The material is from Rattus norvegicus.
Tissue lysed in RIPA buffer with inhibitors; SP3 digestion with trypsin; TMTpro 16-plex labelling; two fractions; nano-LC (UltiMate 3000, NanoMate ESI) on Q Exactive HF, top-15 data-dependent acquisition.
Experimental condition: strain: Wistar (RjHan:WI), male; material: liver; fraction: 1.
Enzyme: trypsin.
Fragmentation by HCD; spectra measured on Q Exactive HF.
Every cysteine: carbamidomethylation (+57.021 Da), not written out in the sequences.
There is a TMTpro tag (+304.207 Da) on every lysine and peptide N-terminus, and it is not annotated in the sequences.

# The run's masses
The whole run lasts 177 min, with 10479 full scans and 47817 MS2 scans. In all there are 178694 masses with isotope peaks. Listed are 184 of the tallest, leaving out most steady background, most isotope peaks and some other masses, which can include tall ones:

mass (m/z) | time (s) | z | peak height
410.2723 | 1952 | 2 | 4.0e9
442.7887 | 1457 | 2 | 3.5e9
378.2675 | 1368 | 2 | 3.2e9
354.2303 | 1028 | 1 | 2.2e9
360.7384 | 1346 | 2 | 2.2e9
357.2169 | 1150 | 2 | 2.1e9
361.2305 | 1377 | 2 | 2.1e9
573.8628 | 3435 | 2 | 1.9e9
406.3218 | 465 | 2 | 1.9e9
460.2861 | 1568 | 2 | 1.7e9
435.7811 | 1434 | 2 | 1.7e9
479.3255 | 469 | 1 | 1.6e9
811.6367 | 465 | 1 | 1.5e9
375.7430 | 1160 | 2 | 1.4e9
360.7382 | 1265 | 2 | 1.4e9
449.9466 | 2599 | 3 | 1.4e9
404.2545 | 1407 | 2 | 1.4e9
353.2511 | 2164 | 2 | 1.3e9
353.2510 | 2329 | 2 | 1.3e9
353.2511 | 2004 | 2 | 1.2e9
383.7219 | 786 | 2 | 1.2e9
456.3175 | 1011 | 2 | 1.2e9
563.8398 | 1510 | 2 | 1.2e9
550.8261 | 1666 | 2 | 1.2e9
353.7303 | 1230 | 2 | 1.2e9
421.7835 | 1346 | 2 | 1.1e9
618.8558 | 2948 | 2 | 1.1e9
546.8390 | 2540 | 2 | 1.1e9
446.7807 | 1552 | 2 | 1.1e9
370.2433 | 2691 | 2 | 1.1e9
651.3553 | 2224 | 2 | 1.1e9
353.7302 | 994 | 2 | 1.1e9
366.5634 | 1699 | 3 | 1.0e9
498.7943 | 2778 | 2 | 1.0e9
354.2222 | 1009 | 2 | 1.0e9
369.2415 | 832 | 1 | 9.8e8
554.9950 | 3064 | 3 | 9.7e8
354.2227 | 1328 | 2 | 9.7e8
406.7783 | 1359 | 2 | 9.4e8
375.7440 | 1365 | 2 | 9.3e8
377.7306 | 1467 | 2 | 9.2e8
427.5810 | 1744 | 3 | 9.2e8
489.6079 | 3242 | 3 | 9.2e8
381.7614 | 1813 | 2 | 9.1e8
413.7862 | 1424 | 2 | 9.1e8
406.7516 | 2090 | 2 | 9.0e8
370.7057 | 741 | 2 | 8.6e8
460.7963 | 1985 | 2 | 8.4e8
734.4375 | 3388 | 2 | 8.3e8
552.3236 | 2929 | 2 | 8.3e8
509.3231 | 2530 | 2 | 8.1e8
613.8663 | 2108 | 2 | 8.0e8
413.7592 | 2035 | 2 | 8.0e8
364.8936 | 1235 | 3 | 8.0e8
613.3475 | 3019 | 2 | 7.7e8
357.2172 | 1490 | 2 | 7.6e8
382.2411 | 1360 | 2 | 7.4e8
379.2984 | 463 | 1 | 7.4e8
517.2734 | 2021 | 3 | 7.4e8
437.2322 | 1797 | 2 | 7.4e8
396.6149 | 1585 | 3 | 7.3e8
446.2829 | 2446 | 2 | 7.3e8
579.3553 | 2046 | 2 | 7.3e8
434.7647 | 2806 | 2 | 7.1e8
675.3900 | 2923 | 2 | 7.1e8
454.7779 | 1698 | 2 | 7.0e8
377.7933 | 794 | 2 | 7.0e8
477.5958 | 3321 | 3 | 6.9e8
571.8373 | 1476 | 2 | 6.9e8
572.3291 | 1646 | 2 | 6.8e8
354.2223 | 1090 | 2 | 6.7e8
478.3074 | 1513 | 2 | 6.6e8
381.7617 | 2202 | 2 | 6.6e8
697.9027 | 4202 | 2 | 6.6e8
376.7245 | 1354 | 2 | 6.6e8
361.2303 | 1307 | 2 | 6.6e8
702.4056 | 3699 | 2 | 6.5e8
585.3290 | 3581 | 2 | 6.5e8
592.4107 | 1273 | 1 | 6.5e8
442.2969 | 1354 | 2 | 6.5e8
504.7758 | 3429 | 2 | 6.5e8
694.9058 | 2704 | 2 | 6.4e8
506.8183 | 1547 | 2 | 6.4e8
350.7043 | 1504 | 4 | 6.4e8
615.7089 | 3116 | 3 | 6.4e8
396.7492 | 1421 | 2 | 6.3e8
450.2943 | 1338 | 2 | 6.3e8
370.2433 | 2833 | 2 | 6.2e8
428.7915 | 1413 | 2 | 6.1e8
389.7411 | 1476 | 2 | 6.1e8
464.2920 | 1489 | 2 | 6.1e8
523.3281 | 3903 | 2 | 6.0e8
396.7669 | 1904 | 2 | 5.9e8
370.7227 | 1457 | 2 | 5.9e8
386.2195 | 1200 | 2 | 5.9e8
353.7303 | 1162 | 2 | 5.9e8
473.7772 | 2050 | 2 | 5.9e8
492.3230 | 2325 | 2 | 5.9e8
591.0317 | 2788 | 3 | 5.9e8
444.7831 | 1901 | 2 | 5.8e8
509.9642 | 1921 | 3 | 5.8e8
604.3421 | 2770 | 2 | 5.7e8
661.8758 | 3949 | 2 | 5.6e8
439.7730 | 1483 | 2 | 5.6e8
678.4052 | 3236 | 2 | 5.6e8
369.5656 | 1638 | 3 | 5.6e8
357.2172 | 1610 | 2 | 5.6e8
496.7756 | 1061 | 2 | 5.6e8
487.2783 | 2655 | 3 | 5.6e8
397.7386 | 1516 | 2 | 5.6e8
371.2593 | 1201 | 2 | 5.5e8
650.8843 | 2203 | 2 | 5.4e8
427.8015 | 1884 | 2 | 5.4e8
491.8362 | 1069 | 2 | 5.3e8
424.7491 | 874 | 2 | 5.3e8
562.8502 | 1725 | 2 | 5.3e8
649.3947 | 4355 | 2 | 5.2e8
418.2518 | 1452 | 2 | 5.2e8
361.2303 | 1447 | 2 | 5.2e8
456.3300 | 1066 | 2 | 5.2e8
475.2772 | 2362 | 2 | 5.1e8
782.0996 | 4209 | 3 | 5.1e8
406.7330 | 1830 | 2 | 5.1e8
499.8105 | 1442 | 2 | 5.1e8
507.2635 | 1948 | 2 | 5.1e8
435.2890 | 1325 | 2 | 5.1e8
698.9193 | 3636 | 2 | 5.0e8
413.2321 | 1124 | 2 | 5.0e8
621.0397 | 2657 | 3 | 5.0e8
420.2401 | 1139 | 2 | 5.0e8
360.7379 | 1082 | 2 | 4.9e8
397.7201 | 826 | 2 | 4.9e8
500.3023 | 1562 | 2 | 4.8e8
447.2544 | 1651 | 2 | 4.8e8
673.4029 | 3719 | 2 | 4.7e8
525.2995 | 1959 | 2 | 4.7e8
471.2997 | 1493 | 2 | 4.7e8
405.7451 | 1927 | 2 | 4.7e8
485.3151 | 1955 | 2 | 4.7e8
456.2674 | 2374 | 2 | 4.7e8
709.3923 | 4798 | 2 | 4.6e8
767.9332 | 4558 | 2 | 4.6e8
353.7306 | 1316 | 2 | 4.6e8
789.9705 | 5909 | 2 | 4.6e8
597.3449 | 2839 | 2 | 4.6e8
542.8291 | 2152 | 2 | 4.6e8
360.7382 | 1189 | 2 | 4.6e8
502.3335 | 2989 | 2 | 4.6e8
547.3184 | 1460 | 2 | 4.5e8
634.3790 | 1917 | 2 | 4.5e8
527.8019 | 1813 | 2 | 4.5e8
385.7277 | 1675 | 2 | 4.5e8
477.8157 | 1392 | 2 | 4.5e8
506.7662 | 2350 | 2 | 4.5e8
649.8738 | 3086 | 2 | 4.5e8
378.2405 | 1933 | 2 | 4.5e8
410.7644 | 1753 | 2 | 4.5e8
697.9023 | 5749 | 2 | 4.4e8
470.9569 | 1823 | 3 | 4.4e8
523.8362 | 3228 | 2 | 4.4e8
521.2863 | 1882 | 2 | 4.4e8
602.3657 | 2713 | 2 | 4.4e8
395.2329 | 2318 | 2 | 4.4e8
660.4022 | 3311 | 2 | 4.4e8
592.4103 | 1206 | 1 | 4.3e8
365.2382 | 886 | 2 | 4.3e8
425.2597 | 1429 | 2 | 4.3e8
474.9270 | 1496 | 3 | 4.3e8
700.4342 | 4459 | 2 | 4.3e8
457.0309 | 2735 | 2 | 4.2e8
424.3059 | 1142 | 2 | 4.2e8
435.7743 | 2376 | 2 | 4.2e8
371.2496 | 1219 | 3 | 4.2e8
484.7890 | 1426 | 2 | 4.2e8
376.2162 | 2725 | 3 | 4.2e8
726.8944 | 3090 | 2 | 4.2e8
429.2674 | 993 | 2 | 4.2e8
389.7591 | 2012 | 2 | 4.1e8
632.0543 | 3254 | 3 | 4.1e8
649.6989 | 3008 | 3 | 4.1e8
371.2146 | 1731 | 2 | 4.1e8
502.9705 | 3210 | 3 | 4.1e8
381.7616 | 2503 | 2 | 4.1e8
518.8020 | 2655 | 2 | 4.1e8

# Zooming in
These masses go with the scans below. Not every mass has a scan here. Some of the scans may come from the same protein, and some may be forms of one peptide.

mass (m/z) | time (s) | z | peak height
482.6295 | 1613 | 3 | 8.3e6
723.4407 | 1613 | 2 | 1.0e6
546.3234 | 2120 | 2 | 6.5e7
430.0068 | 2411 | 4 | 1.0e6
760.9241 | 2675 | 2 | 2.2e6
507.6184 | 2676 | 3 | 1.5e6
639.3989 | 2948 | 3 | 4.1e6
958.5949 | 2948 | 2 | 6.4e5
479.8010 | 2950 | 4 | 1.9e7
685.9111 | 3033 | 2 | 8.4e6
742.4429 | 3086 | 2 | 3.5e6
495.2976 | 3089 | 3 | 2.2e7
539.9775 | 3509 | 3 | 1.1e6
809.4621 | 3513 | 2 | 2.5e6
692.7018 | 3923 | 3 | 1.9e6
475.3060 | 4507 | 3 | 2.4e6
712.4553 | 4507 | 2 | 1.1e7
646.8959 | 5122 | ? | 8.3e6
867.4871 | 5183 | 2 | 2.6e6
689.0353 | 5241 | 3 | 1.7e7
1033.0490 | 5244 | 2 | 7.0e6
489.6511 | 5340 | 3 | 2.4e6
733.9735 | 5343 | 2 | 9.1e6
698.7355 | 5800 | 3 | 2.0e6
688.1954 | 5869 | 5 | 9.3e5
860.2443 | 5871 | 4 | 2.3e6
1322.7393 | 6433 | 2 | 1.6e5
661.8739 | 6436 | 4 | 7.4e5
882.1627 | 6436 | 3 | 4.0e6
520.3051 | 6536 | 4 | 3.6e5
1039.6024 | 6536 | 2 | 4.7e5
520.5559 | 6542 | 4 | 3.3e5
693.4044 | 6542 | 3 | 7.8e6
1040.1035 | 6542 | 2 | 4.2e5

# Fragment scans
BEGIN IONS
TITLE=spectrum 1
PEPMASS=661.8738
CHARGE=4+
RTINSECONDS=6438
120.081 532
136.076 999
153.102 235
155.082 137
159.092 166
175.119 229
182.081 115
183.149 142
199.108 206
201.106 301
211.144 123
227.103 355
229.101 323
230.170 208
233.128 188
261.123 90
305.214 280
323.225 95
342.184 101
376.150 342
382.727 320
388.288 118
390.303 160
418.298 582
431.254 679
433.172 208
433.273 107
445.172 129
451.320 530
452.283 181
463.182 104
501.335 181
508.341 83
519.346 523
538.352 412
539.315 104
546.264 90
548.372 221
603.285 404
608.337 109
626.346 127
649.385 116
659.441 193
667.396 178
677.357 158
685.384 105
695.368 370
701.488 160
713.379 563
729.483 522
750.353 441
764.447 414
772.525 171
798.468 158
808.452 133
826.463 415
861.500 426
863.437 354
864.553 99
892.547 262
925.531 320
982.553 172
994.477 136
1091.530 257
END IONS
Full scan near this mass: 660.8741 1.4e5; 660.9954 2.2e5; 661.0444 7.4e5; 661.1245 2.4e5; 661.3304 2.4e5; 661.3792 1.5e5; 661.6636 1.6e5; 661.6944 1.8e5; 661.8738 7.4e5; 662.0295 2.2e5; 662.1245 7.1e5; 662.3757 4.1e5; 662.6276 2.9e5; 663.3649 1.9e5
Peptide matches:
1. FSSSIVGPYDSIILPPESK (prob. 99%)
Protein: Oxaloacetate tautomerase Fahd2a, mitochondrial (Fahd2a, B2RYW9)
What each peak is:
120.081 F immonium
136.076 Y immonium
155.082 GP internal
183.149 LP-CO internal
199.108 PE-CO internal
211.144 LP internal
227.103 PE internal
233.128 PY-CO internal
261.123 PY internal
305.214 intact tag
376.150 PYD internal
382.727 y4++
431.254 y5++
433.172 GPYD internal
451.320 y1
452.283 b1
463.182 PYDS internal
538.352 y2
539.315 b2
608.337 b3-H2O
626.346 b3
649.385 y3-H2O
667.396 y3
685.384 a4
695.368 b4-H2O
713.379 b4
764.447 y4
798.468 a5
808.452 b5-H2O
826.463 b5
861.500 y5
925.531 b6
982.553 b7

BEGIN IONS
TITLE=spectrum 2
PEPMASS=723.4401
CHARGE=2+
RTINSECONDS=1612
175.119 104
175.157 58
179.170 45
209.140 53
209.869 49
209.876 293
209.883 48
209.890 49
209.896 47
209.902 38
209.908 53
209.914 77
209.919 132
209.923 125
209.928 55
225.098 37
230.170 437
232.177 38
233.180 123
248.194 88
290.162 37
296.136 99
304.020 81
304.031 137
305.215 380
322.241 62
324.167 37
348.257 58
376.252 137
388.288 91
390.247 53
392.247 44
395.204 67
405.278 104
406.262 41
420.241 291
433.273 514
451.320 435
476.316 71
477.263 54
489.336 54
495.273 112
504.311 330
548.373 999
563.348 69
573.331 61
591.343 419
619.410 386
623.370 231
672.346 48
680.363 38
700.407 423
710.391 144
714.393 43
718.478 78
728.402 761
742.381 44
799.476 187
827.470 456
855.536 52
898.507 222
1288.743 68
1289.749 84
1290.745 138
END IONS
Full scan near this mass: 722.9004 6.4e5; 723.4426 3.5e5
Peptide matches:
1. QASHVAPK (prob. 99%)
Protein: Ceruloplasmin (Cp, P13635)
What each peak is:
225.098 SH internal
296.136 ASH internal
305.215 intact tag
324.167 SHV internal
395.204 ASHV internal
405.278 a1
433.273 b1
451.320 y1
476.316 a2
504.311 b2
548.373 y2
563.348 a3
573.331 b3-H2O
591.343 b3
619.410 y3
700.407 a4
710.391 b4-H2O
718.478 y4
728.402 b4
799.476 a5
827.470 b5
855.536 y5
898.507 b6

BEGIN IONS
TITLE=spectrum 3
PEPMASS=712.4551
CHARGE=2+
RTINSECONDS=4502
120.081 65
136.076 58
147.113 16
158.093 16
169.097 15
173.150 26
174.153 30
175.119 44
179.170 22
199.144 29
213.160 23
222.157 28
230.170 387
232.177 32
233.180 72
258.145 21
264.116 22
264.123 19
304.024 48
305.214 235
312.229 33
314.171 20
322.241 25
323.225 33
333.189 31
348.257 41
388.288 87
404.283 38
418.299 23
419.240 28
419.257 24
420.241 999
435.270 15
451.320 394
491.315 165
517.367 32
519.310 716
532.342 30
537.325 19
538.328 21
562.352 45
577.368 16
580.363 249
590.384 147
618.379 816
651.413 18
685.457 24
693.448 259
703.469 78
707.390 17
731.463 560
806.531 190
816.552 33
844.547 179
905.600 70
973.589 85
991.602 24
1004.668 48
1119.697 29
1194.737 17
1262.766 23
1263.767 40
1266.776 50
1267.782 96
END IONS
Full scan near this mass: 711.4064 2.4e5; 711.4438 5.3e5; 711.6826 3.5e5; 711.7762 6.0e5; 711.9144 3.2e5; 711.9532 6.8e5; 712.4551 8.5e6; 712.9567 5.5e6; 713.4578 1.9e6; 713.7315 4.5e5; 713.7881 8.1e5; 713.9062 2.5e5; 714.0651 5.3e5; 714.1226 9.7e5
Peptide matches:
1. DVVLLEK (prob. 99%)
Protein: Dimethylglycine dehydrogenase, mitochondrial (Dmgdh, Q63342)
What each peak is:
199.144 VV internal
213.160 VL internal
305.214 intact tag
312.229 VVL internal
420.241 b1
451.320 y1
491.315 a2
519.310 b2
562.352 y2-H2O
580.363 y2
590.384 a3
618.379 b3
693.448 y3
703.469 a4
731.463 b4
806.531 y4
816.552 a5
844.547 b5
905.600 y5
973.589 b6
1004.668 y6

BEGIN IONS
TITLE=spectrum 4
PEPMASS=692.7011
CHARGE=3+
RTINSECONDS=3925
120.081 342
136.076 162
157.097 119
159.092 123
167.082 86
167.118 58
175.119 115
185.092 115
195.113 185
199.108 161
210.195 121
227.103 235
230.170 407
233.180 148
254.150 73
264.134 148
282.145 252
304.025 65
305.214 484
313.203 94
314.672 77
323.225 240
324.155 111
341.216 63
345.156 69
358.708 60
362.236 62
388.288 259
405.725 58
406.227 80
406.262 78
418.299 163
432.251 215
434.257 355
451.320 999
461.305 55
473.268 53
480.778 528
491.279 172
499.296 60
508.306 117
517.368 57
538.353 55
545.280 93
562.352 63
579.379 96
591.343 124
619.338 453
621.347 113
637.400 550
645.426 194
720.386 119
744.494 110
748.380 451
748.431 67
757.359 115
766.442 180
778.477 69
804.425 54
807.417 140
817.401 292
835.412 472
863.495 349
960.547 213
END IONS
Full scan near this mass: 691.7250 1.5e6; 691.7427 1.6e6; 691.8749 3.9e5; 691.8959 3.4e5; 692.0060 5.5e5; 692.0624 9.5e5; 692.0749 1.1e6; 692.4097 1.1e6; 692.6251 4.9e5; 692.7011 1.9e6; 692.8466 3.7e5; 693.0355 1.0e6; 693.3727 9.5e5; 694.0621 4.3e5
Peptide matches:
1. EGQESPPSPPEWK (prob. 99%)
Protein: Dimethylglycine dehydrogenase, mitochondrial (Dmgdh, Q63342)
What each peak is:
157.097 SP-CO internal
159.092 W immonium
167.082 SP-H2O internal
167.118 PP-CO internal
185.092 SP internal
195.113 PP internal
199.108 PE-CO internal
227.103 PE internal
264.134 SPP-H2O internal
282.145 SPP internal
305.214 intact tag
324.155 PPE internal
406.262 a1
432.251 y4++
434.257 b1
451.320 y1
473.268 b2-H2O
480.778 y5++
491.279 b2
591.343 a3
619.338 b3
621.347 y8++
637.400 y2
720.386 y10-H2O++
748.380 b4
748.431 y3-H2O
766.442 y3
807.417 a5
817.401 b5-H2O
835.412 b5
863.495 y4
960.547 y5

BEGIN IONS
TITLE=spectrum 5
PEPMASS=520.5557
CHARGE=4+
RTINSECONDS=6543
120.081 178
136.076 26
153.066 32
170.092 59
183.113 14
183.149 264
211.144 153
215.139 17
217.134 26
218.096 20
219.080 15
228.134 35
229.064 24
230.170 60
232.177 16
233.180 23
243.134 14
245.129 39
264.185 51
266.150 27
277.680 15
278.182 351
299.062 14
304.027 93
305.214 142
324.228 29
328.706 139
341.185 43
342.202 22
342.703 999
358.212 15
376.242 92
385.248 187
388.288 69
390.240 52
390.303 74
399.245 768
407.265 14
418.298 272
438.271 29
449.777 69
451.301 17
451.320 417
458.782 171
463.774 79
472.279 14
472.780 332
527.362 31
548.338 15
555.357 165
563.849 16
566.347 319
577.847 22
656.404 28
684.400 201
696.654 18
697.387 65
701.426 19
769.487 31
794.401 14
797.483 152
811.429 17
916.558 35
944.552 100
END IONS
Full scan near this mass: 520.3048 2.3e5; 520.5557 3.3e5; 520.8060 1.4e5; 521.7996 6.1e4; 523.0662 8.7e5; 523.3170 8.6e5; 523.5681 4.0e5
Peptide matches:
1. IHELFPLLNMDK at M+1 (prob. 99%)
Protein: Dimethylglycine dehydrogenase, mitochondrial (Dmgdh, Q63342)
What each peak is:
120.081 F immonium
183.149 PL-CO internal
211.144 PL internal
215.139 EL-CO internal
217.134 FP-CO internal
228.134 LN internal
243.134 EL internal
245.129 FP internal
278.182 b2++
305.214 intact tag
324.228 PLL internal
342.703 b3++
358.212 LFP internal
390.240 b4-H2O++
390.303 a1
399.245 b4++
418.298 b1
438.271 PLLN internal
451.320 y1
463.774 b5-H2O++
472.780 b5++
527.362 a2
548.338 y2-H2O
555.357 b2
566.347 y2
577.847 b7++
656.404 a3
684.400 b3
697.387 y3
769.487 a4
794.401 y4-NH3
797.483 b4
811.429 y4
916.558 a5
944.552 b5

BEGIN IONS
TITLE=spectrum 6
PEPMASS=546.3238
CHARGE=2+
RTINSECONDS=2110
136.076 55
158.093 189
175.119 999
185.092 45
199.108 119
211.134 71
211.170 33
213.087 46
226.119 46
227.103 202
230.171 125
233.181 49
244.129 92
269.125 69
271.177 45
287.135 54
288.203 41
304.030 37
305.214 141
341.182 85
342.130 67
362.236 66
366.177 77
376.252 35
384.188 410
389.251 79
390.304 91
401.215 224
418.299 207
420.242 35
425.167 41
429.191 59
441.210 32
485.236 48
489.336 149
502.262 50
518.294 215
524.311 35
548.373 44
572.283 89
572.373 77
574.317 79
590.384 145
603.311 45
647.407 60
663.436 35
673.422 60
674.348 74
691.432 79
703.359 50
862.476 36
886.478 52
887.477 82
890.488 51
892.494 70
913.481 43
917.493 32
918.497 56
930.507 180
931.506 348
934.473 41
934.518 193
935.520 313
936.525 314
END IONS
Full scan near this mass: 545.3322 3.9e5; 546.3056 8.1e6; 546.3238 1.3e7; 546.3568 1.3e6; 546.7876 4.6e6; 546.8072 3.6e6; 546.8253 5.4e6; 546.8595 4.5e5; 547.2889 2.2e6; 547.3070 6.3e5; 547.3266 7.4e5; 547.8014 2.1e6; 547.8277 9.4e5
Peptide matches:
1. LATTPER (prob. 98%)
Protein: Dimethylglycine dehydrogenase, mitochondrial (Dmgdh, Q63342)
What each peak is:
158.093 y1-NH3
175.119 y1
199.108 TP internal
227.103 PE internal
287.135 y2-NH3
305.214 intact tag
384.188 y3-NH3
390.304 a1
401.215 y3
418.299 b1
485.236 y4-NH3
489.336 b2
502.262 y4
572.373 b3-H2O
590.384 b3
603.311 y5
663.436 a4
673.422 b4-H2O
674.348 y6
691.432 b4

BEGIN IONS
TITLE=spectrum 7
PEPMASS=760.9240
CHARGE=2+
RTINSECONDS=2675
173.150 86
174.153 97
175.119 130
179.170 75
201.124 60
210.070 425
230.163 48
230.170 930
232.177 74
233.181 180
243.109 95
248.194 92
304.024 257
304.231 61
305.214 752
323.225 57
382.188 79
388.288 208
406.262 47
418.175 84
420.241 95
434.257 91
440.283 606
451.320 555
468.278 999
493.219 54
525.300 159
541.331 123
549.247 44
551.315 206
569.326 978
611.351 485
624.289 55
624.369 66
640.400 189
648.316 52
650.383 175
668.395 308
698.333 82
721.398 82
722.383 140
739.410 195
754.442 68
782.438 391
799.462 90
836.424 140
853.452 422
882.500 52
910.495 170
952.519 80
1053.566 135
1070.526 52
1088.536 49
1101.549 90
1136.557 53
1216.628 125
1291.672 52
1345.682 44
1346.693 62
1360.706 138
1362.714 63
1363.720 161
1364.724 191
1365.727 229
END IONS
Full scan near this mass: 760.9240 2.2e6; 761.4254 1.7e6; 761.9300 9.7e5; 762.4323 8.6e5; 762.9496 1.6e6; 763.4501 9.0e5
Peptide matches:
1. YTVNQCK (prob. 99%)
Protein: Ceruloplasmin (Cp, P13635)
What each peak is:
201.124 TV internal
243.109 NQ internal
305.214 intact tag
440.283 a1
451.320 y1
468.278 b1
541.331 a2
551.315 b2-H2O
569.326 b2
611.351 y2
640.400 a3
650.383 b3-H2O
668.395 b3
721.398 y3-H2O
722.383 y3-NH3
739.410 y3
754.442 a4
782.438 b4
836.424 y4-NH3
853.452 y4
882.500 a5
910.495 b5
952.519 y5
1053.566 y6
1070.526 b6

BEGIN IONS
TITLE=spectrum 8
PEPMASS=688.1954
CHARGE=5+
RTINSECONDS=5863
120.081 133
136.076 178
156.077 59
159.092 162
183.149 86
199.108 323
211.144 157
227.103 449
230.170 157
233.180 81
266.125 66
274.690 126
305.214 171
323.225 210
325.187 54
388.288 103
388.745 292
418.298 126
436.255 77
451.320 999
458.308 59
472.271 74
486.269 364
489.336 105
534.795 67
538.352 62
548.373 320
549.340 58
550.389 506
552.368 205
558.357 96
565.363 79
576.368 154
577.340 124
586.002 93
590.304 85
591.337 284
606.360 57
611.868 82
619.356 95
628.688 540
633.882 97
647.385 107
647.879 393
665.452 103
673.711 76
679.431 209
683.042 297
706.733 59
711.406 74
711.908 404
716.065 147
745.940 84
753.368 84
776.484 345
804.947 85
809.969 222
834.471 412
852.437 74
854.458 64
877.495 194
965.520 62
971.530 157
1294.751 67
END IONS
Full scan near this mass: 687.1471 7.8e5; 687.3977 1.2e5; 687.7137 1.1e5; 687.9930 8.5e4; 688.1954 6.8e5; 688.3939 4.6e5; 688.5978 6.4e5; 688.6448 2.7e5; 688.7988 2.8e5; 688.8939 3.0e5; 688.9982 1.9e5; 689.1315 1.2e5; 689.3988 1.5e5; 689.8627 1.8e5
Peptide matches:
1. MIGLDHPLIPVQHQYVITSTIPEVK (prob. 99%)
Protein: a variant or close relative of Dimethylglycine dehydrogenase, mitochondrial (Dmgdh, Q63342)
What each peak is:
136.076 Y immonium
183.149 PL-CO internal
199.108 PE-CO internal
211.144 PL internal
227.103 PE internal
266.125 QH internal
305.214 intact tag
325.187 PVQ internal
388.745 y4++
436.255 b1
451.320 y1
486.269 b6++
534.795 b7++
549.340 b2
550.389 y2
586.002 b13+++
590.304 PVQHQ internal
591.337 b8++
606.360 b3
628.688 b14+++
647.879 b9++
679.431 y3
683.042 b15+++
716.065 b16+++
745.940 b11++
753.368 PVQHQY internal
776.484 y4
809.969 b12++
834.471 b5
971.530 b6
1294.751 b9

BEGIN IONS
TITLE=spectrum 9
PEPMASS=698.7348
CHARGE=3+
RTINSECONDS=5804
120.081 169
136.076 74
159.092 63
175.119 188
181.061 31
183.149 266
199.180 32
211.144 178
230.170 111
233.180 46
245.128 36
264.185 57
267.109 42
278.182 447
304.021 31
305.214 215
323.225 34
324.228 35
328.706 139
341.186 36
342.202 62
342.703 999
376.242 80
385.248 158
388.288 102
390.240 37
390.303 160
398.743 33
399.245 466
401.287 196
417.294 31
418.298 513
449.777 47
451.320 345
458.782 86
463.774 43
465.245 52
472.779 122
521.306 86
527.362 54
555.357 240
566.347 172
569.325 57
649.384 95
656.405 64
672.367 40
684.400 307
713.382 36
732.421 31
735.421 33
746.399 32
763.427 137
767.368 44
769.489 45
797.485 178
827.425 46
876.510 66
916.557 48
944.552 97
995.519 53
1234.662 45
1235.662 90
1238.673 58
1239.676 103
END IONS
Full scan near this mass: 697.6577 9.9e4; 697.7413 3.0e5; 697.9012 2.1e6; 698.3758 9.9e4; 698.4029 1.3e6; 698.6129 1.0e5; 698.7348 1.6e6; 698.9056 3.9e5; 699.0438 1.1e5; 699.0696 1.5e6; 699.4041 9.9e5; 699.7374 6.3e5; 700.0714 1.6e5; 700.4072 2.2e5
Peptide matches:
1. IHELFPLLNM[+15.9949]DK (prob. 99%)
Protein: Dimethylglycine dehydrogenase, mitochondrial (Dmgdh, Q63342)
What each peak is:
120.081 F immonium
183.149 PL-CO internal
211.144 PL internal
245.128 FP internal
267.109 HE internal
278.182 b2++
305.214 intact tag
324.228 PLL internal
342.703 b3++
390.240 b4-H2O++
390.303 a1
399.245 b4++
418.298 b1
451.320 y1
463.774 b5-H2O++
472.779 b5++
521.306 b6++
527.362 a2
555.357 b2
566.347 y2
649.384 y3-CH4SO
656.405 a3
684.400 b3
713.382 y3
763.427 y4-CH4SO
769.489 a4
797.485 b4
827.425 y4
876.510 y5-CH4SO
916.557 a5
944.552 b5

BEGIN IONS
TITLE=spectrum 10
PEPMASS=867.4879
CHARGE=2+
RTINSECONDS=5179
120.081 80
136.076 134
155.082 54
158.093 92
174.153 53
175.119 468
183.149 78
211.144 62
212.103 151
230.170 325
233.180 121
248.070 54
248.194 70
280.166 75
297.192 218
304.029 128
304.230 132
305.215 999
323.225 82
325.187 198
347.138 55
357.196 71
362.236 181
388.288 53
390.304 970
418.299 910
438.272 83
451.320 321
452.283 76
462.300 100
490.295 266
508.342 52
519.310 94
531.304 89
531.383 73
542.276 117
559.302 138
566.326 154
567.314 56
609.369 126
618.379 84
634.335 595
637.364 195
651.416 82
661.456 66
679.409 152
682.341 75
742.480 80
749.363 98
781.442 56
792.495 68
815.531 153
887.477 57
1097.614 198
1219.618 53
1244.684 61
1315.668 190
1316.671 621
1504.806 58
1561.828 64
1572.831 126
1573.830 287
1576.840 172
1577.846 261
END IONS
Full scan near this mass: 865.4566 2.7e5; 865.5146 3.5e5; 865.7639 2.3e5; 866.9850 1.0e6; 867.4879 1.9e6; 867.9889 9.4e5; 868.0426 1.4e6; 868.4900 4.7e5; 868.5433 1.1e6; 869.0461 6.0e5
Peptide matches:
1. GQFPLSIQPMGVR (prob. 99%)
Protein: Ceruloplasmin (Cp, P13635)
What each peak is:
120.081 F immonium
158.093 y1-NH3
175.119 y1
305.215 intact tag
362.236 b1
462.300 a2
490.295 b2
542.276 y5-NH3
559.302 y5
609.369 a3
637.364 b3
887.477 y8
1097.614 y10
1244.684 y11
Probably co-isolated: FNIIQPGPIK, charge 2, m/z 868.04; its peaks: y1 451.320, b2 566.326, y3 661.456, b3 679.409, b4 792.495, y5 815.531

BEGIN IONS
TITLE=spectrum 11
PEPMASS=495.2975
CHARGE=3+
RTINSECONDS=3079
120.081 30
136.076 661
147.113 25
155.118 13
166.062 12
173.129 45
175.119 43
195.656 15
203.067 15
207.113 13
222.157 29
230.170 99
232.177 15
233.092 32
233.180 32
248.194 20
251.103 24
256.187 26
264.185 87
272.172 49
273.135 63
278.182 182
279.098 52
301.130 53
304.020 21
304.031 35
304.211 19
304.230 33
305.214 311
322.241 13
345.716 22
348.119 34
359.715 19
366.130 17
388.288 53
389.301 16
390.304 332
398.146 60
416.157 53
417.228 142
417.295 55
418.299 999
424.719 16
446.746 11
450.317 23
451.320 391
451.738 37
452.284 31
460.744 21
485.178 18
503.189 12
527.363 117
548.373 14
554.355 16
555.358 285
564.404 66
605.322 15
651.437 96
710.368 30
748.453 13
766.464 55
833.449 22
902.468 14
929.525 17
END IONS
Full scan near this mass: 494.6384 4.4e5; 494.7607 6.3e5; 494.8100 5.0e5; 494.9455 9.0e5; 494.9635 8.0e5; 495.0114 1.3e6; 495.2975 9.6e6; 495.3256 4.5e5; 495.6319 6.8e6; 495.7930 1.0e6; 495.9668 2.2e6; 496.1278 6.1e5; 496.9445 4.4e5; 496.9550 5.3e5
Peptide matches:
1. IHYDSIK (prob. 99%)
Protein: Dimethylglycine dehydrogenase, mitochondrial (Dmgdh, Q63342)
What each peak is:
136.076 Y immonium
203.067 DS internal
251.103 YD-CO internal
273.135 HY-CO internal
278.182 b2++
279.098 YD internal
301.130 HY internal
305.214 intact tag
348.119 YDS-H2O internal
359.715 b3++
366.130 YDS internal
390.304 a1
416.157 HYD internal
417.228 b4++
418.299 b1
451.320 y1
451.738 b5-H2O++
460.744 b5++
503.189 HYDS internal
527.363 a2
555.358 b2
564.404 y2
651.437 y3
748.453 y4-H2O
766.464 y4
833.449 b4
902.468 b5-H2O
929.525 y5

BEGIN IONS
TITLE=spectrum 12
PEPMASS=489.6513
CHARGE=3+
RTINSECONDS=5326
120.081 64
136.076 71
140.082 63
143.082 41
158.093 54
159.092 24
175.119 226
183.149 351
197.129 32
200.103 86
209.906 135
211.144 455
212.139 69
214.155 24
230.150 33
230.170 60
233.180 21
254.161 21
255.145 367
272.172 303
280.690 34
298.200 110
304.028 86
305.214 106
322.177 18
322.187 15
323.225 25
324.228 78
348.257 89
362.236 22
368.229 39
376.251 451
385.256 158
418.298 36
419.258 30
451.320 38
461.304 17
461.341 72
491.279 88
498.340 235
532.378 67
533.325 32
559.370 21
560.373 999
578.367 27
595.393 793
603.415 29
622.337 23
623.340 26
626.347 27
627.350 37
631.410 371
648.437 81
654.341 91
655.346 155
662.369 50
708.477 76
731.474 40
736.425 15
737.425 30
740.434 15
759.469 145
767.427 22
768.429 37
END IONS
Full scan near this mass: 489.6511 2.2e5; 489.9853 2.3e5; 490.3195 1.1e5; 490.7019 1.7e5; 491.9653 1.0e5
Peptide matches:
1. ALAAQLPLIPR (prob. 99%)
Protein: Oxaloacetate tautomerase Fahd2a, mitochondrial (Fahd2a, B2RYW9)
What each peak is:
143.082 AA internal
158.093 y1-NH3
175.119 y1
183.149 LP-CO internal
200.103 AQ internal
211.144 LP internal
254.161 y2-H2O
255.145 y2-NH3
272.172 y2
298.200 y5++
305.214 intact tag
324.228 LPL internal
348.257 a1
368.229 y3-NH3
376.251 b1
385.256 y3
461.341 a2
498.340 y4
532.378 a3
560.373 b3
578.367 y5-NH3
595.393 y5
603.415 a4
631.410 b4
708.477 y6
731.474 a5
759.469 b5

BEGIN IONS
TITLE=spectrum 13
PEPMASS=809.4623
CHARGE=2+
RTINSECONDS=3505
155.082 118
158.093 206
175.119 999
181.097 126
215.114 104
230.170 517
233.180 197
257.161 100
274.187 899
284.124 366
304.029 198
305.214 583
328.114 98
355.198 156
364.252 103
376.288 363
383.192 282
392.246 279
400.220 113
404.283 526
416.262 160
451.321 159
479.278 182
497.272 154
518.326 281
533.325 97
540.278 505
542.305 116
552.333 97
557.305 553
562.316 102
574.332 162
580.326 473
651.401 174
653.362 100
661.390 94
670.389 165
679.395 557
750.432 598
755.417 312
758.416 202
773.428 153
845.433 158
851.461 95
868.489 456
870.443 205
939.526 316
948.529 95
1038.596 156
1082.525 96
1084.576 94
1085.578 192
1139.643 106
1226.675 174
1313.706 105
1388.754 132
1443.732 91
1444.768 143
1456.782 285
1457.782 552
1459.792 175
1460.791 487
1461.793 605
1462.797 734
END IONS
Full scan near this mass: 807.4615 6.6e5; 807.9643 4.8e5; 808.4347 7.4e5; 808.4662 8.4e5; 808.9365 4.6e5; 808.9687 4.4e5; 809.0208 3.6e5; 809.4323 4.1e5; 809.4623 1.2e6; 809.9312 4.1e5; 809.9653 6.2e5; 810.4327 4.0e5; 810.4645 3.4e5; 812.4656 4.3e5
Peptide matches:
1. SSTVAPTLPGEVR (prob. 99%)
Protein: Ceruloplasmin (Cp, P13635)
What each peak is:
155.082 PG internal
158.093 y1-NH3
175.119 y1
257.161 y2-NH3
274.187 y2
284.124 PGE internal
305.214 intact tag
364.252 a1
383.192 PGEV internal
392.246 b1
479.278 b2
540.278 y5-NH3
552.333 a3
557.305 y5
562.316 b3-H2O
580.326 b3
651.401 a4
653.362 y6-NH3
661.390 b4-H2O
670.389 y6
679.395 b4
750.432 b5
851.461 y8-NH3
868.489 y8
939.526 y9
948.529 b7
1038.596 y10
1139.643 y11
1226.675 y12

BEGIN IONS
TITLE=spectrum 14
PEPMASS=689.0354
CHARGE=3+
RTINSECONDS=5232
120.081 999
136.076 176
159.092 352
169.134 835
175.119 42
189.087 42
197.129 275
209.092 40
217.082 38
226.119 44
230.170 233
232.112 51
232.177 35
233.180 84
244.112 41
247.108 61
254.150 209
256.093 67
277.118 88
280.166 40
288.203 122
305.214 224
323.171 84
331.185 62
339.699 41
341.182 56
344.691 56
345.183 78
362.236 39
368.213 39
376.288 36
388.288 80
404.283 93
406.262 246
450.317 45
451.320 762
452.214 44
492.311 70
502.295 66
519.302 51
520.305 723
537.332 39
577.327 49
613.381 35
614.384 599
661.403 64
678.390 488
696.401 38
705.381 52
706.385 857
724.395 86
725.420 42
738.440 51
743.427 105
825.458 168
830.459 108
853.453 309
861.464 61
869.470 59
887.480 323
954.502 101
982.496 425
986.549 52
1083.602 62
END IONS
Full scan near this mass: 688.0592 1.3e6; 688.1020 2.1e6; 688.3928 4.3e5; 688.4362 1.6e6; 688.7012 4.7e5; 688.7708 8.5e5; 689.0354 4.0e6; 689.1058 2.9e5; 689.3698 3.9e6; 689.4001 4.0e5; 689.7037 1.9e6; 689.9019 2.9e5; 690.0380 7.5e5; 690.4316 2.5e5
Peptide matches:
1. TNWFEPVGSEYK (prob. 99%)
Protein: a variant or close relative of Dimethylglycine dehydrogenase, mitochondrial (Dmgdh, Q63342)
What each peak is:
120.081 F immonium
136.076 Y immonium
159.092 W immonium
169.134 PV-CO internal
189.087 SE-CO internal
197.129 PV internal
217.082 SE internal
254.150 PVG internal
277.118 FE internal
305.214 intact tag
341.182 PVGS internal
406.262 b1
451.320 y1
492.311 a2
502.295 b2-H2O
520.305 b2
614.384 y2
678.390 a3
706.385 b3
725.420 y3-H2O
743.427 y3
825.458 a4
830.459 y4
853.453 b4
869.470 y5-H2O
887.480 y5
954.502 a5
982.496 b5
986.549 y6
1083.602 y7

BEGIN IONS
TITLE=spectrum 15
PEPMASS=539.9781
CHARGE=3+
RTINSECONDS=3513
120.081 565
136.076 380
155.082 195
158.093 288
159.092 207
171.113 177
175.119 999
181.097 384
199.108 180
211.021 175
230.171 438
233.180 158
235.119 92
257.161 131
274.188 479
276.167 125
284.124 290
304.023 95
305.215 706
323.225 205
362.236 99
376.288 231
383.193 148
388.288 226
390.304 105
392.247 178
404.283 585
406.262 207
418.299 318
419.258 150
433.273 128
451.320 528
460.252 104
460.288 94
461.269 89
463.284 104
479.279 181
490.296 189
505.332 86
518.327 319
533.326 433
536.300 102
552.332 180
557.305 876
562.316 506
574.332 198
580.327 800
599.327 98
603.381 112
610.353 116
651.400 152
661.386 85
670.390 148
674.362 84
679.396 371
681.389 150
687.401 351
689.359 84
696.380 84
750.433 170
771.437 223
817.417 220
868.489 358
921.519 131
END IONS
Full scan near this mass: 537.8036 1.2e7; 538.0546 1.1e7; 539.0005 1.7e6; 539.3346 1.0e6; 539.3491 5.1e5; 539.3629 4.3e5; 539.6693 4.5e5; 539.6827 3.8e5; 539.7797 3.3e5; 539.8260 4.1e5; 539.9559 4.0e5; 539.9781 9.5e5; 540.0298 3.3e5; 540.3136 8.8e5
The same neutral mass as scan 13, in a different charge state and at about the same time. Recurring here: that scan's b3, b4, b5, y1, y2, y5, y6 and y8.
Peptide matches:
1. SSTVAPTLPGEVR (prob. 99%)
Protein: Ceruloplasmin (Cp, P13635)
What each peak is:
158.093 y1-NH3
175.119 y1
257.161 y2-NH3
274.188 y2
284.124 PGE internal
305.215 intact tag
383.193 PGEV internal
392.247 b1
460.252 y4
461.269 b2-H2O
479.279 b2
552.332 a3
557.305 y5
562.316 b3-H2O
580.327 b3
651.400 a4
661.386 b4-H2O
670.390 y6
679.396 b4
750.433 b5
771.437 y7
868.489 y8
921.519 y9-H2O

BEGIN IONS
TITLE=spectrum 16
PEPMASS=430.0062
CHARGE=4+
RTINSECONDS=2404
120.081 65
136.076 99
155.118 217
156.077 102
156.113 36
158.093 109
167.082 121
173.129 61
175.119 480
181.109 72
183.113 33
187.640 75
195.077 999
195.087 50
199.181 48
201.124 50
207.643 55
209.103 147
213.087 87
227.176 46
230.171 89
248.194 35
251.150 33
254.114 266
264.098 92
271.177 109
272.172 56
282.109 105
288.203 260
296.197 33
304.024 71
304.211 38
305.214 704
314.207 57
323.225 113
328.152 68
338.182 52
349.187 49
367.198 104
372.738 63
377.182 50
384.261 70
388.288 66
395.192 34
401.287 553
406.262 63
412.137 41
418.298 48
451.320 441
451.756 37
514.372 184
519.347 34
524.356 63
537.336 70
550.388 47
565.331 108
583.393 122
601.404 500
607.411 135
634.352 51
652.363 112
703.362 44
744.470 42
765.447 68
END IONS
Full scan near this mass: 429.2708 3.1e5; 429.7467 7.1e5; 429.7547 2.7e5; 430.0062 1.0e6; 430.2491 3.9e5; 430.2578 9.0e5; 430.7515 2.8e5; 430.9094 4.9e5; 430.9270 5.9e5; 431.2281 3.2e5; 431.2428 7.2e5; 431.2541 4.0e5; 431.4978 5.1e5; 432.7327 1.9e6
Peptide matches:
1. PYSIHAHGVK (prob. 99%)
Protein: Ceruloplasmin (Cp, P13635)
What each peak is:
136.076 Y immonium
304.211 y3++
305.214 intact tag
372.738 y4++
451.320 y1
451.756 b5++
537.336 a2
550.388 y2
565.331 b2
607.411 y3
634.352 b3-H2O
652.363 b3
744.470 y4
765.447 b4

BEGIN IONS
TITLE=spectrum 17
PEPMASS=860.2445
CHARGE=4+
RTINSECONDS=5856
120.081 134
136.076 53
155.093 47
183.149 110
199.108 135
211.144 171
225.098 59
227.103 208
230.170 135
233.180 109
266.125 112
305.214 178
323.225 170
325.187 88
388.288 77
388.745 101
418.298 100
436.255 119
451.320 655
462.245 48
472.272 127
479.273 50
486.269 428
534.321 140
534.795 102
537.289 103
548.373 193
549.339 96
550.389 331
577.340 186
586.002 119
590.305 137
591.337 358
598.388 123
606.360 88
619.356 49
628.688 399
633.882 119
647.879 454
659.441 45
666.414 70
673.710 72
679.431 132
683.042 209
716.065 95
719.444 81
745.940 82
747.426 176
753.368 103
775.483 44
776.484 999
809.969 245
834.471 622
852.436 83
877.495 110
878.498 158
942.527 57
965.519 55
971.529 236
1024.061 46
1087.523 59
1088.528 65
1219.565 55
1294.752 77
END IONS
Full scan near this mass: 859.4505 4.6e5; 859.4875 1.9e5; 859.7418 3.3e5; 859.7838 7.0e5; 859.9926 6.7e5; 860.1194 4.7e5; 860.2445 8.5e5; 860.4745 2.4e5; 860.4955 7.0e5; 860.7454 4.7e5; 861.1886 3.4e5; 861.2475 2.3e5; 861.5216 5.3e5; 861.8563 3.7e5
Peptide matches:
1. MIGLDHPLIPVQHQYVITSTIPEVK at M+1 (prob. 99%)
Protein: a variant or close relative of Dimethylglycine dehydrogenase, mitochondrial (Dmgdh, Q63342)
What each peak is:
136.076 Y immonium
183.149 PL-CO internal
199.108 PE-CO internal
211.144 PL internal
227.103 PE internal
266.125 QH internal
305.214 intact tag
325.187 PVQ internal
388.745 y4++
436.255 b1
451.320 y1
462.245 PVQH internal
486.269 b6++
534.795 b7++
549.339 b2
550.389 y2
586.002 b13+++
590.305 PVQHQ internal
591.337 b8++
606.360 b3
628.688 b14+++
647.879 b9++
679.431 y3
683.042 b15+++
716.065 b16+++
719.444 b4
745.940 b11++
753.368 PVQHQY internal
776.484 y4
809.969 b12++
834.471 b5
878.498 b13++
942.527 b14++
971.529 b6
1024.061 b15++
1294.752 b9

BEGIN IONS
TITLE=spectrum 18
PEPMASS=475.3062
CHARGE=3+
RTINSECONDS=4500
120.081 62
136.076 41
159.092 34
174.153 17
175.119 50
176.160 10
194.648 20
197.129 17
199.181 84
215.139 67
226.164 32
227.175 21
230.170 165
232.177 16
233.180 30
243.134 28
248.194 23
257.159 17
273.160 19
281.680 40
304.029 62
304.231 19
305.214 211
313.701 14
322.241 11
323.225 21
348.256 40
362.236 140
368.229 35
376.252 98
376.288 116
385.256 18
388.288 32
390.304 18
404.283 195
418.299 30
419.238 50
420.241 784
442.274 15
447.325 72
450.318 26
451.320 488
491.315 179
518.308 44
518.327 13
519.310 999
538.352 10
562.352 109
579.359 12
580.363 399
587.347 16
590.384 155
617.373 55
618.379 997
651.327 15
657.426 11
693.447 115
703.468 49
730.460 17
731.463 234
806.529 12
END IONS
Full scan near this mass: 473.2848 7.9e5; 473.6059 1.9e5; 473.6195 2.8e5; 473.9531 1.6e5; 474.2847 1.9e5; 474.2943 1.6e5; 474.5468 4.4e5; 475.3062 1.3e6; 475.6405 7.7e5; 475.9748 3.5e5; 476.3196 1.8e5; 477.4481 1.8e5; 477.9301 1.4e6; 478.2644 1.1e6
Same neutral mass as scan 3, in a different charge state and at about the same time. Recurring here: scan 3's b1, b2, b3, b4, y1, y2, y3 and y4.
Peptide matches:
1. DVVLLEK (prob. 98%)
Protein: Dimethylglycine dehydrogenase, mitochondrial (Dmgdh, Q63342)
What each peak is:
199.181 LL-CO internal
215.139 LE-CO internal
226.164 y1++
227.175 LL internal
243.134 LE internal
281.680 y2-H2O++
305.214 intact tag
420.241 b1
451.320 y1
491.315 a2
519.310 b2
562.352 y2-H2O
580.363 y2
590.384 a3
618.379 b3
693.447 y3
703.468 a4
731.463 b4
806.529 y4

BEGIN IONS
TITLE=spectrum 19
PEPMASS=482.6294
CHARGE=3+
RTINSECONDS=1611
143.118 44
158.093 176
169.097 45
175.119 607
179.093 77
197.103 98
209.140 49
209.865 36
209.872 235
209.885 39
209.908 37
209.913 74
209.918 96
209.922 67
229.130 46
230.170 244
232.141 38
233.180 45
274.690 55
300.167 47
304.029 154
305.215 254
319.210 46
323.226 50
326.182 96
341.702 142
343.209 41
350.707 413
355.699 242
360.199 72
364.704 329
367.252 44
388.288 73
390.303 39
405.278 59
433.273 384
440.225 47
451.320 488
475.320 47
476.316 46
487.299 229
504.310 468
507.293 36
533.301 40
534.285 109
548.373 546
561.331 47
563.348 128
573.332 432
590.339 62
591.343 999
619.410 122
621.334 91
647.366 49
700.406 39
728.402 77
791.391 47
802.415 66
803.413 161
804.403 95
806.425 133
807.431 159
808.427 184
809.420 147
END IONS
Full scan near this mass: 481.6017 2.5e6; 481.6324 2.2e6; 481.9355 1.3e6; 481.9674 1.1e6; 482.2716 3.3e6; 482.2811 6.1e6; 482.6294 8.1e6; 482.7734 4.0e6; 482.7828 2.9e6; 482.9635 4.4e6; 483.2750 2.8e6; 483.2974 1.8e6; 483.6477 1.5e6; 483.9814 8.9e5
The same neutral mass as scan 2, in a different charge state and at about the same time. Shared peaks include scan 2's b1, b2, b3, b4, y1, y2 and y3.
Peptide matches:
1. QASHVAPK (prob. 99%)
Protein: Ceruloplasmin (Cp, P13635)
What each peak is:
169.097 AP internal
274.690 y2++
305.215 intact tag
355.699 b4-H2O++
364.704 b4++
405.278 a1
433.273 b1
451.320 y1
476.316 a2
504.310 b2
548.373 y2
563.348 a3
573.332 b3-H2O
591.343 b3
619.410 y3
700.406 a4
728.402 b4

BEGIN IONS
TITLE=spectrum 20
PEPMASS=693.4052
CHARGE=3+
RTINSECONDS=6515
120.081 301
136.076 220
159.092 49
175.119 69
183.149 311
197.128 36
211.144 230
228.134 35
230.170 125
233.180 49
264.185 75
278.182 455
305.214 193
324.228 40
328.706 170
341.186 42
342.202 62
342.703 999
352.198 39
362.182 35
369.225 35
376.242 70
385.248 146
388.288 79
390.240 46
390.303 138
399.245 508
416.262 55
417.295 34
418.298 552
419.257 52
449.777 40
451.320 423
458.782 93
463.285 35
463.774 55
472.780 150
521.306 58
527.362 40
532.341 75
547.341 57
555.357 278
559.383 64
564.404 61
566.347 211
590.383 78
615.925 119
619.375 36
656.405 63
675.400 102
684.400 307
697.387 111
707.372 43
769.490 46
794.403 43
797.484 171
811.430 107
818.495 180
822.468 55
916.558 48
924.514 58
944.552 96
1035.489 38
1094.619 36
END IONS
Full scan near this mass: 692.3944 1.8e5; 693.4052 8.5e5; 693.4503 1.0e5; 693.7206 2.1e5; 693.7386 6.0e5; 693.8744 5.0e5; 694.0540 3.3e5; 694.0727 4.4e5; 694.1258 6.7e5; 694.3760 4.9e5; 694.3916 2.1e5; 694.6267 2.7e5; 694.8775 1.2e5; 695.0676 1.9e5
Compared with scan 9, this peptide measures about 15.99 Da lighter. Shared peaks include scan 9's b3++, b4, b4++, b5, b5++, b6++, y1 and y2. Moved by the same mass: that scan's y3 to 697.387, y4 to 811.430.
Peptide matches:
1. IHELFPLLNMDK (prob. 99%)
Protein: Dimethylglycine dehydrogenase, mitochondrial (Dmgdh, Q63342)
What each peak is:
120.081 F immonium
183.149 PL-CO internal
211.144 PL internal
228.134 LN internal
278.182 b2++
305.214 intact tag
324.228 PLL internal
342.703 b3++
390.240 b4-H2O++
390.303 a1
399.245 b4++
418.298 b1
451.320 y1
463.774 b5-H2O++
472.780 b5++
521.306 b6++
527.362 a2
555.357 b2
566.347 y2
656.405 a3
684.400 b3
697.387 y3
769.490 a4
794.403 y4-NH3
797.484 b4
811.430 y4
916.558 a5
924.514 y5
944.552 b5

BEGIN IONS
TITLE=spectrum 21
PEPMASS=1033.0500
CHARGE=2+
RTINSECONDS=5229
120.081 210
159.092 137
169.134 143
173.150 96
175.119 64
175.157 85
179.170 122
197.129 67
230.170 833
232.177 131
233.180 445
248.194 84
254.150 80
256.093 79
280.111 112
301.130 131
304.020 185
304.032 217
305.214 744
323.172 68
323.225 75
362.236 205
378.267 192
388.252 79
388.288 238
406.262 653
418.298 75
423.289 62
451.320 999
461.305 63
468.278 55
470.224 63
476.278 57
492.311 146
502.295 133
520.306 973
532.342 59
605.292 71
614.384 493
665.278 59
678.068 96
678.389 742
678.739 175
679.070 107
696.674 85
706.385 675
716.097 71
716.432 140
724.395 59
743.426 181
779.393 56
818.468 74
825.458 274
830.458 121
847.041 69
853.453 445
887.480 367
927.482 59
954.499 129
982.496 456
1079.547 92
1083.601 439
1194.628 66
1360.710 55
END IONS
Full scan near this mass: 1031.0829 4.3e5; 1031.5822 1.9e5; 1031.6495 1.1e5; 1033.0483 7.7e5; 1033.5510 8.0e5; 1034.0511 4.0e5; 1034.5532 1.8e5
The same neutral mass as scan 14, in a different charge state and at about the same time. The peaks in common include scan 14's b4, b5, y1, y2, y3, y4, y5 and y7.
Peptide matches:
1. TNWFEPVGSEYK (prob. 99%)
Protein: a variant or close relative of Dimethylglycine dehydrogenase, mitochondrial (Dmgdh, Q63342)
What each peak is:
120.081 F immonium
159.092 W immonium
169.134 PV-CO internal
197.129 PV internal
254.150 PVG internal
301.130 NW internal
305.214 intact tag
378.267 a1
406.262 b1
451.320 y1
470.224 PVGSE internal
492.311 a2
502.295 b2-H2O
520.306 b2
614.384 y2
678.389 a3
706.385 b3
743.426 y3
825.458 a4
830.458 y4
853.453 b4
887.480 y5
954.499 a5
982.496 b5
1079.547 b6
1083.601 y7
1194.628 y8-H2O

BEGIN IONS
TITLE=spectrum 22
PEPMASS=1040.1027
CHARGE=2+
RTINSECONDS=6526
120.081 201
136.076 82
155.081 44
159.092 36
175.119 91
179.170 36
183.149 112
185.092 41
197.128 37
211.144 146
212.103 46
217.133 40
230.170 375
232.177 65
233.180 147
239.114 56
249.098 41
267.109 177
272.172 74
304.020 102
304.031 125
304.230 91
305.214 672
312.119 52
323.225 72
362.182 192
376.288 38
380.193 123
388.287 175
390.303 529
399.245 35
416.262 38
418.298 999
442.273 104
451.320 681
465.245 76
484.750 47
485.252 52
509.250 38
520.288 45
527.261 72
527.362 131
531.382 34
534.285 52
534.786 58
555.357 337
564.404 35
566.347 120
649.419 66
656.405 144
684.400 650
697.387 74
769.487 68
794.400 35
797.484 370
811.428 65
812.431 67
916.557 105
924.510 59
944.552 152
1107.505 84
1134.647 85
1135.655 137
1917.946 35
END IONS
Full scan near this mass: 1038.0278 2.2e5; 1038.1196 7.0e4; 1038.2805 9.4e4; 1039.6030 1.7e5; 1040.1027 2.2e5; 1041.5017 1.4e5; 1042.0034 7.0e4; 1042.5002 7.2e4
Peptide matches:
1. IHELFPLLNMDK at M+1 (prob. 99%)
Protein: Dimethylglycine dehydrogenase, mitochondrial (Dmgdh, Q63342)
What each peak is:
120.081 F immonium
183.149 PL-CO internal
211.144 PL internal
239.114 HE-CO internal
249.098 HE-H2O internal
267.109 HE internal
305.214 intact tag
362.182 HEL-H2O internal
380.193 HEL internal
390.303 a1
418.298 b1
451.320 y1
527.261 HELF internal
527.362 a2
555.357 b2
566.347 y2
656.405 a3
684.400 b3
697.387 y3
769.487 a4
794.400 y4-NH3
797.484 b4
811.428 y4
812.431 y4 isotope
916.557 a5
924.510 y5
944.552 b5
1134.647 y7
1135.655 y7 isotope

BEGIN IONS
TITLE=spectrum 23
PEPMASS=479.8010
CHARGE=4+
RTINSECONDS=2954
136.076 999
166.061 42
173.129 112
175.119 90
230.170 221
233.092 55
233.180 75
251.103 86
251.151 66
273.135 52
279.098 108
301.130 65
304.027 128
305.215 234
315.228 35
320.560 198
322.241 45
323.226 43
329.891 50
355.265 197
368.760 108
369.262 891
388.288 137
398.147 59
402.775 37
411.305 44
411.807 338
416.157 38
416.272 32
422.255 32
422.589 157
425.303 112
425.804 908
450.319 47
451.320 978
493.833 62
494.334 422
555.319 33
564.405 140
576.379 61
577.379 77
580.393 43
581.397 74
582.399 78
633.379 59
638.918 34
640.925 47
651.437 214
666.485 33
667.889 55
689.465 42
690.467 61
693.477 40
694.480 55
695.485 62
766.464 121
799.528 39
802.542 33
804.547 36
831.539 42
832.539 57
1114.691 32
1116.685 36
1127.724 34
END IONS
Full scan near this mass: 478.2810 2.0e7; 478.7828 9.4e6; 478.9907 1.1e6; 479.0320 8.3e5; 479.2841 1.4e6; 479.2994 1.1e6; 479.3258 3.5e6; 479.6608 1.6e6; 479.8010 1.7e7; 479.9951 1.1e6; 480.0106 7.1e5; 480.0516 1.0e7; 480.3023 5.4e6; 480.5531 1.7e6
Compared with scan 11, the neutral mass is about 432.30 Da heavier. The peaks in common include that scan's y1, y2, y3 and y4. Shifted by that mass, divided by the ion's charge: scan 11's b2++ to 494.334 (b3++ here), b4++ to 633.379 (b5++ here).
Peptide matches:
1. KIHYDSIK (prob. 99%)
Protein: Dimethylglycine dehydrogenase, mitochondrial (Dmgdh, Q63342)
What each peak is:
136.076 Y immonium
251.103 YD-CO internal
251.151 IH internal
273.135 HY-CO internal
279.098 YD internal
301.130 HY internal
305.215 intact tag
329.891 b3+++
369.262 b1++
416.157 HYD internal
422.589 b5+++
425.804 b2++
451.320 y1
494.334 b3++
564.405 y2
633.379 b5++
651.437 y3
667.889 b6-H2O++
766.464 y4

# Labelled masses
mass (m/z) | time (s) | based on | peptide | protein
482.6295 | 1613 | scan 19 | QASHVAPK | Cp
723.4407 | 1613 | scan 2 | QASHVAPK | Cp
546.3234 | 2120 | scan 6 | LATTPER | Dmgdh
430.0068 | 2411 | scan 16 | PYSIHAHGVK | Cp
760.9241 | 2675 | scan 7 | YTVNQCK | Cp
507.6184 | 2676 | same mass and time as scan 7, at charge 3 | YTVNQCK | Cp
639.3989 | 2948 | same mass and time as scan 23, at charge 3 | KIHYDSIK | Dmgdh
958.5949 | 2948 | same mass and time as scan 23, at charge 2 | KIHYDSIK | Dmgdh
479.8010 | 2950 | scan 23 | KIHYDSIK | Dmgdh
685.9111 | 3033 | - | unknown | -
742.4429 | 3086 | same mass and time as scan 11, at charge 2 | IHYDSIK | Dmgdh
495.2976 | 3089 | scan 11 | IHYDSIK | Dmgdh
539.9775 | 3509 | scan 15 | SSTVAPTLPGEVR | Cp
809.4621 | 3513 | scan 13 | SSTVAPTLPGEVR | Cp
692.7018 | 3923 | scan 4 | EGQESPPSPPEWK | Dmgdh
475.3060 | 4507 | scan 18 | DVVLLEK | Dmgdh
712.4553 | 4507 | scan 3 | DVVLLEK | Dmgdh
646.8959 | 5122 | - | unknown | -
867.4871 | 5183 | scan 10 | GQFPLSIQPMGVR | Cp
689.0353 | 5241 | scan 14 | TNWFEPVGSEYK | a variant or close relative of Dmgdh
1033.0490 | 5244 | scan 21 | TNWFEPVGSEYK | a variant or close relative of Dmgdh
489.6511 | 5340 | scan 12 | ALAAQLPLIPR | Fahd2a
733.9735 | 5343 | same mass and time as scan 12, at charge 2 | ALAAQLPLIPR | Fahd2a
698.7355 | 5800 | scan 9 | IHELFPLLNM[+15.9949]DK | Dmgdh
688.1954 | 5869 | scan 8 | MIGLDHPLIPVQHQYVITSTIPEVK | a variant or close relative of Dmgdh
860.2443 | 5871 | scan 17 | MIGLDHPLIPVQHQYVITSTIPEVK at M+1 | a variant or close relative of Dmgdh
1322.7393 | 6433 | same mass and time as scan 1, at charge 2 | FSSSIVGPYDSIILPPESK | Fahd2a
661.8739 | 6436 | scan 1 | FSSSIVGPYDSIILPPESK | Fahd2a
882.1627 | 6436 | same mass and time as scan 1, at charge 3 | FSSSIVGPYDSIILPPESK | Fahd2a
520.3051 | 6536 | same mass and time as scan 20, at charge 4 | IHELFPLLNMDK | Dmgdh
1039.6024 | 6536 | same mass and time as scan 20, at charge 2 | IHELFPLLNMDK | Dmgdh
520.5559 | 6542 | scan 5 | IHELFPLLNMDK at M+1 | Dmgdh
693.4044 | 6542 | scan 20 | IHELFPLLNMDK | Dmgdh
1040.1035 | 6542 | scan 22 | IHELFPLLNMDK at M+1 | Dmgdh

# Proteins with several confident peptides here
- Scans 1 and 12: 2 peptides of Oxaloacetate tautomerase Fahd2a, mitochondrial (Fahd2a, B2RYW9). These scans cover residues 83-93 and 136-154 of its 313 residues.
- Scans 2, 7, 10, 13, 15, 16 and 19: 5 peptides of Ceruloplasmin (Cp, P13635). These scans cover residues 468-480, 499-506, 707-713, 825-834 and 837-849 of its 1059 residues.
- Scans 3, 4, 5, 6, 8, 9, 11, 14, 17, 18, 20, 21, 22 and 23: 8 peptides of Dimethylglycine dehydrogenase, mitochondrial (Dmgdh, Q63342) or of its close relatives.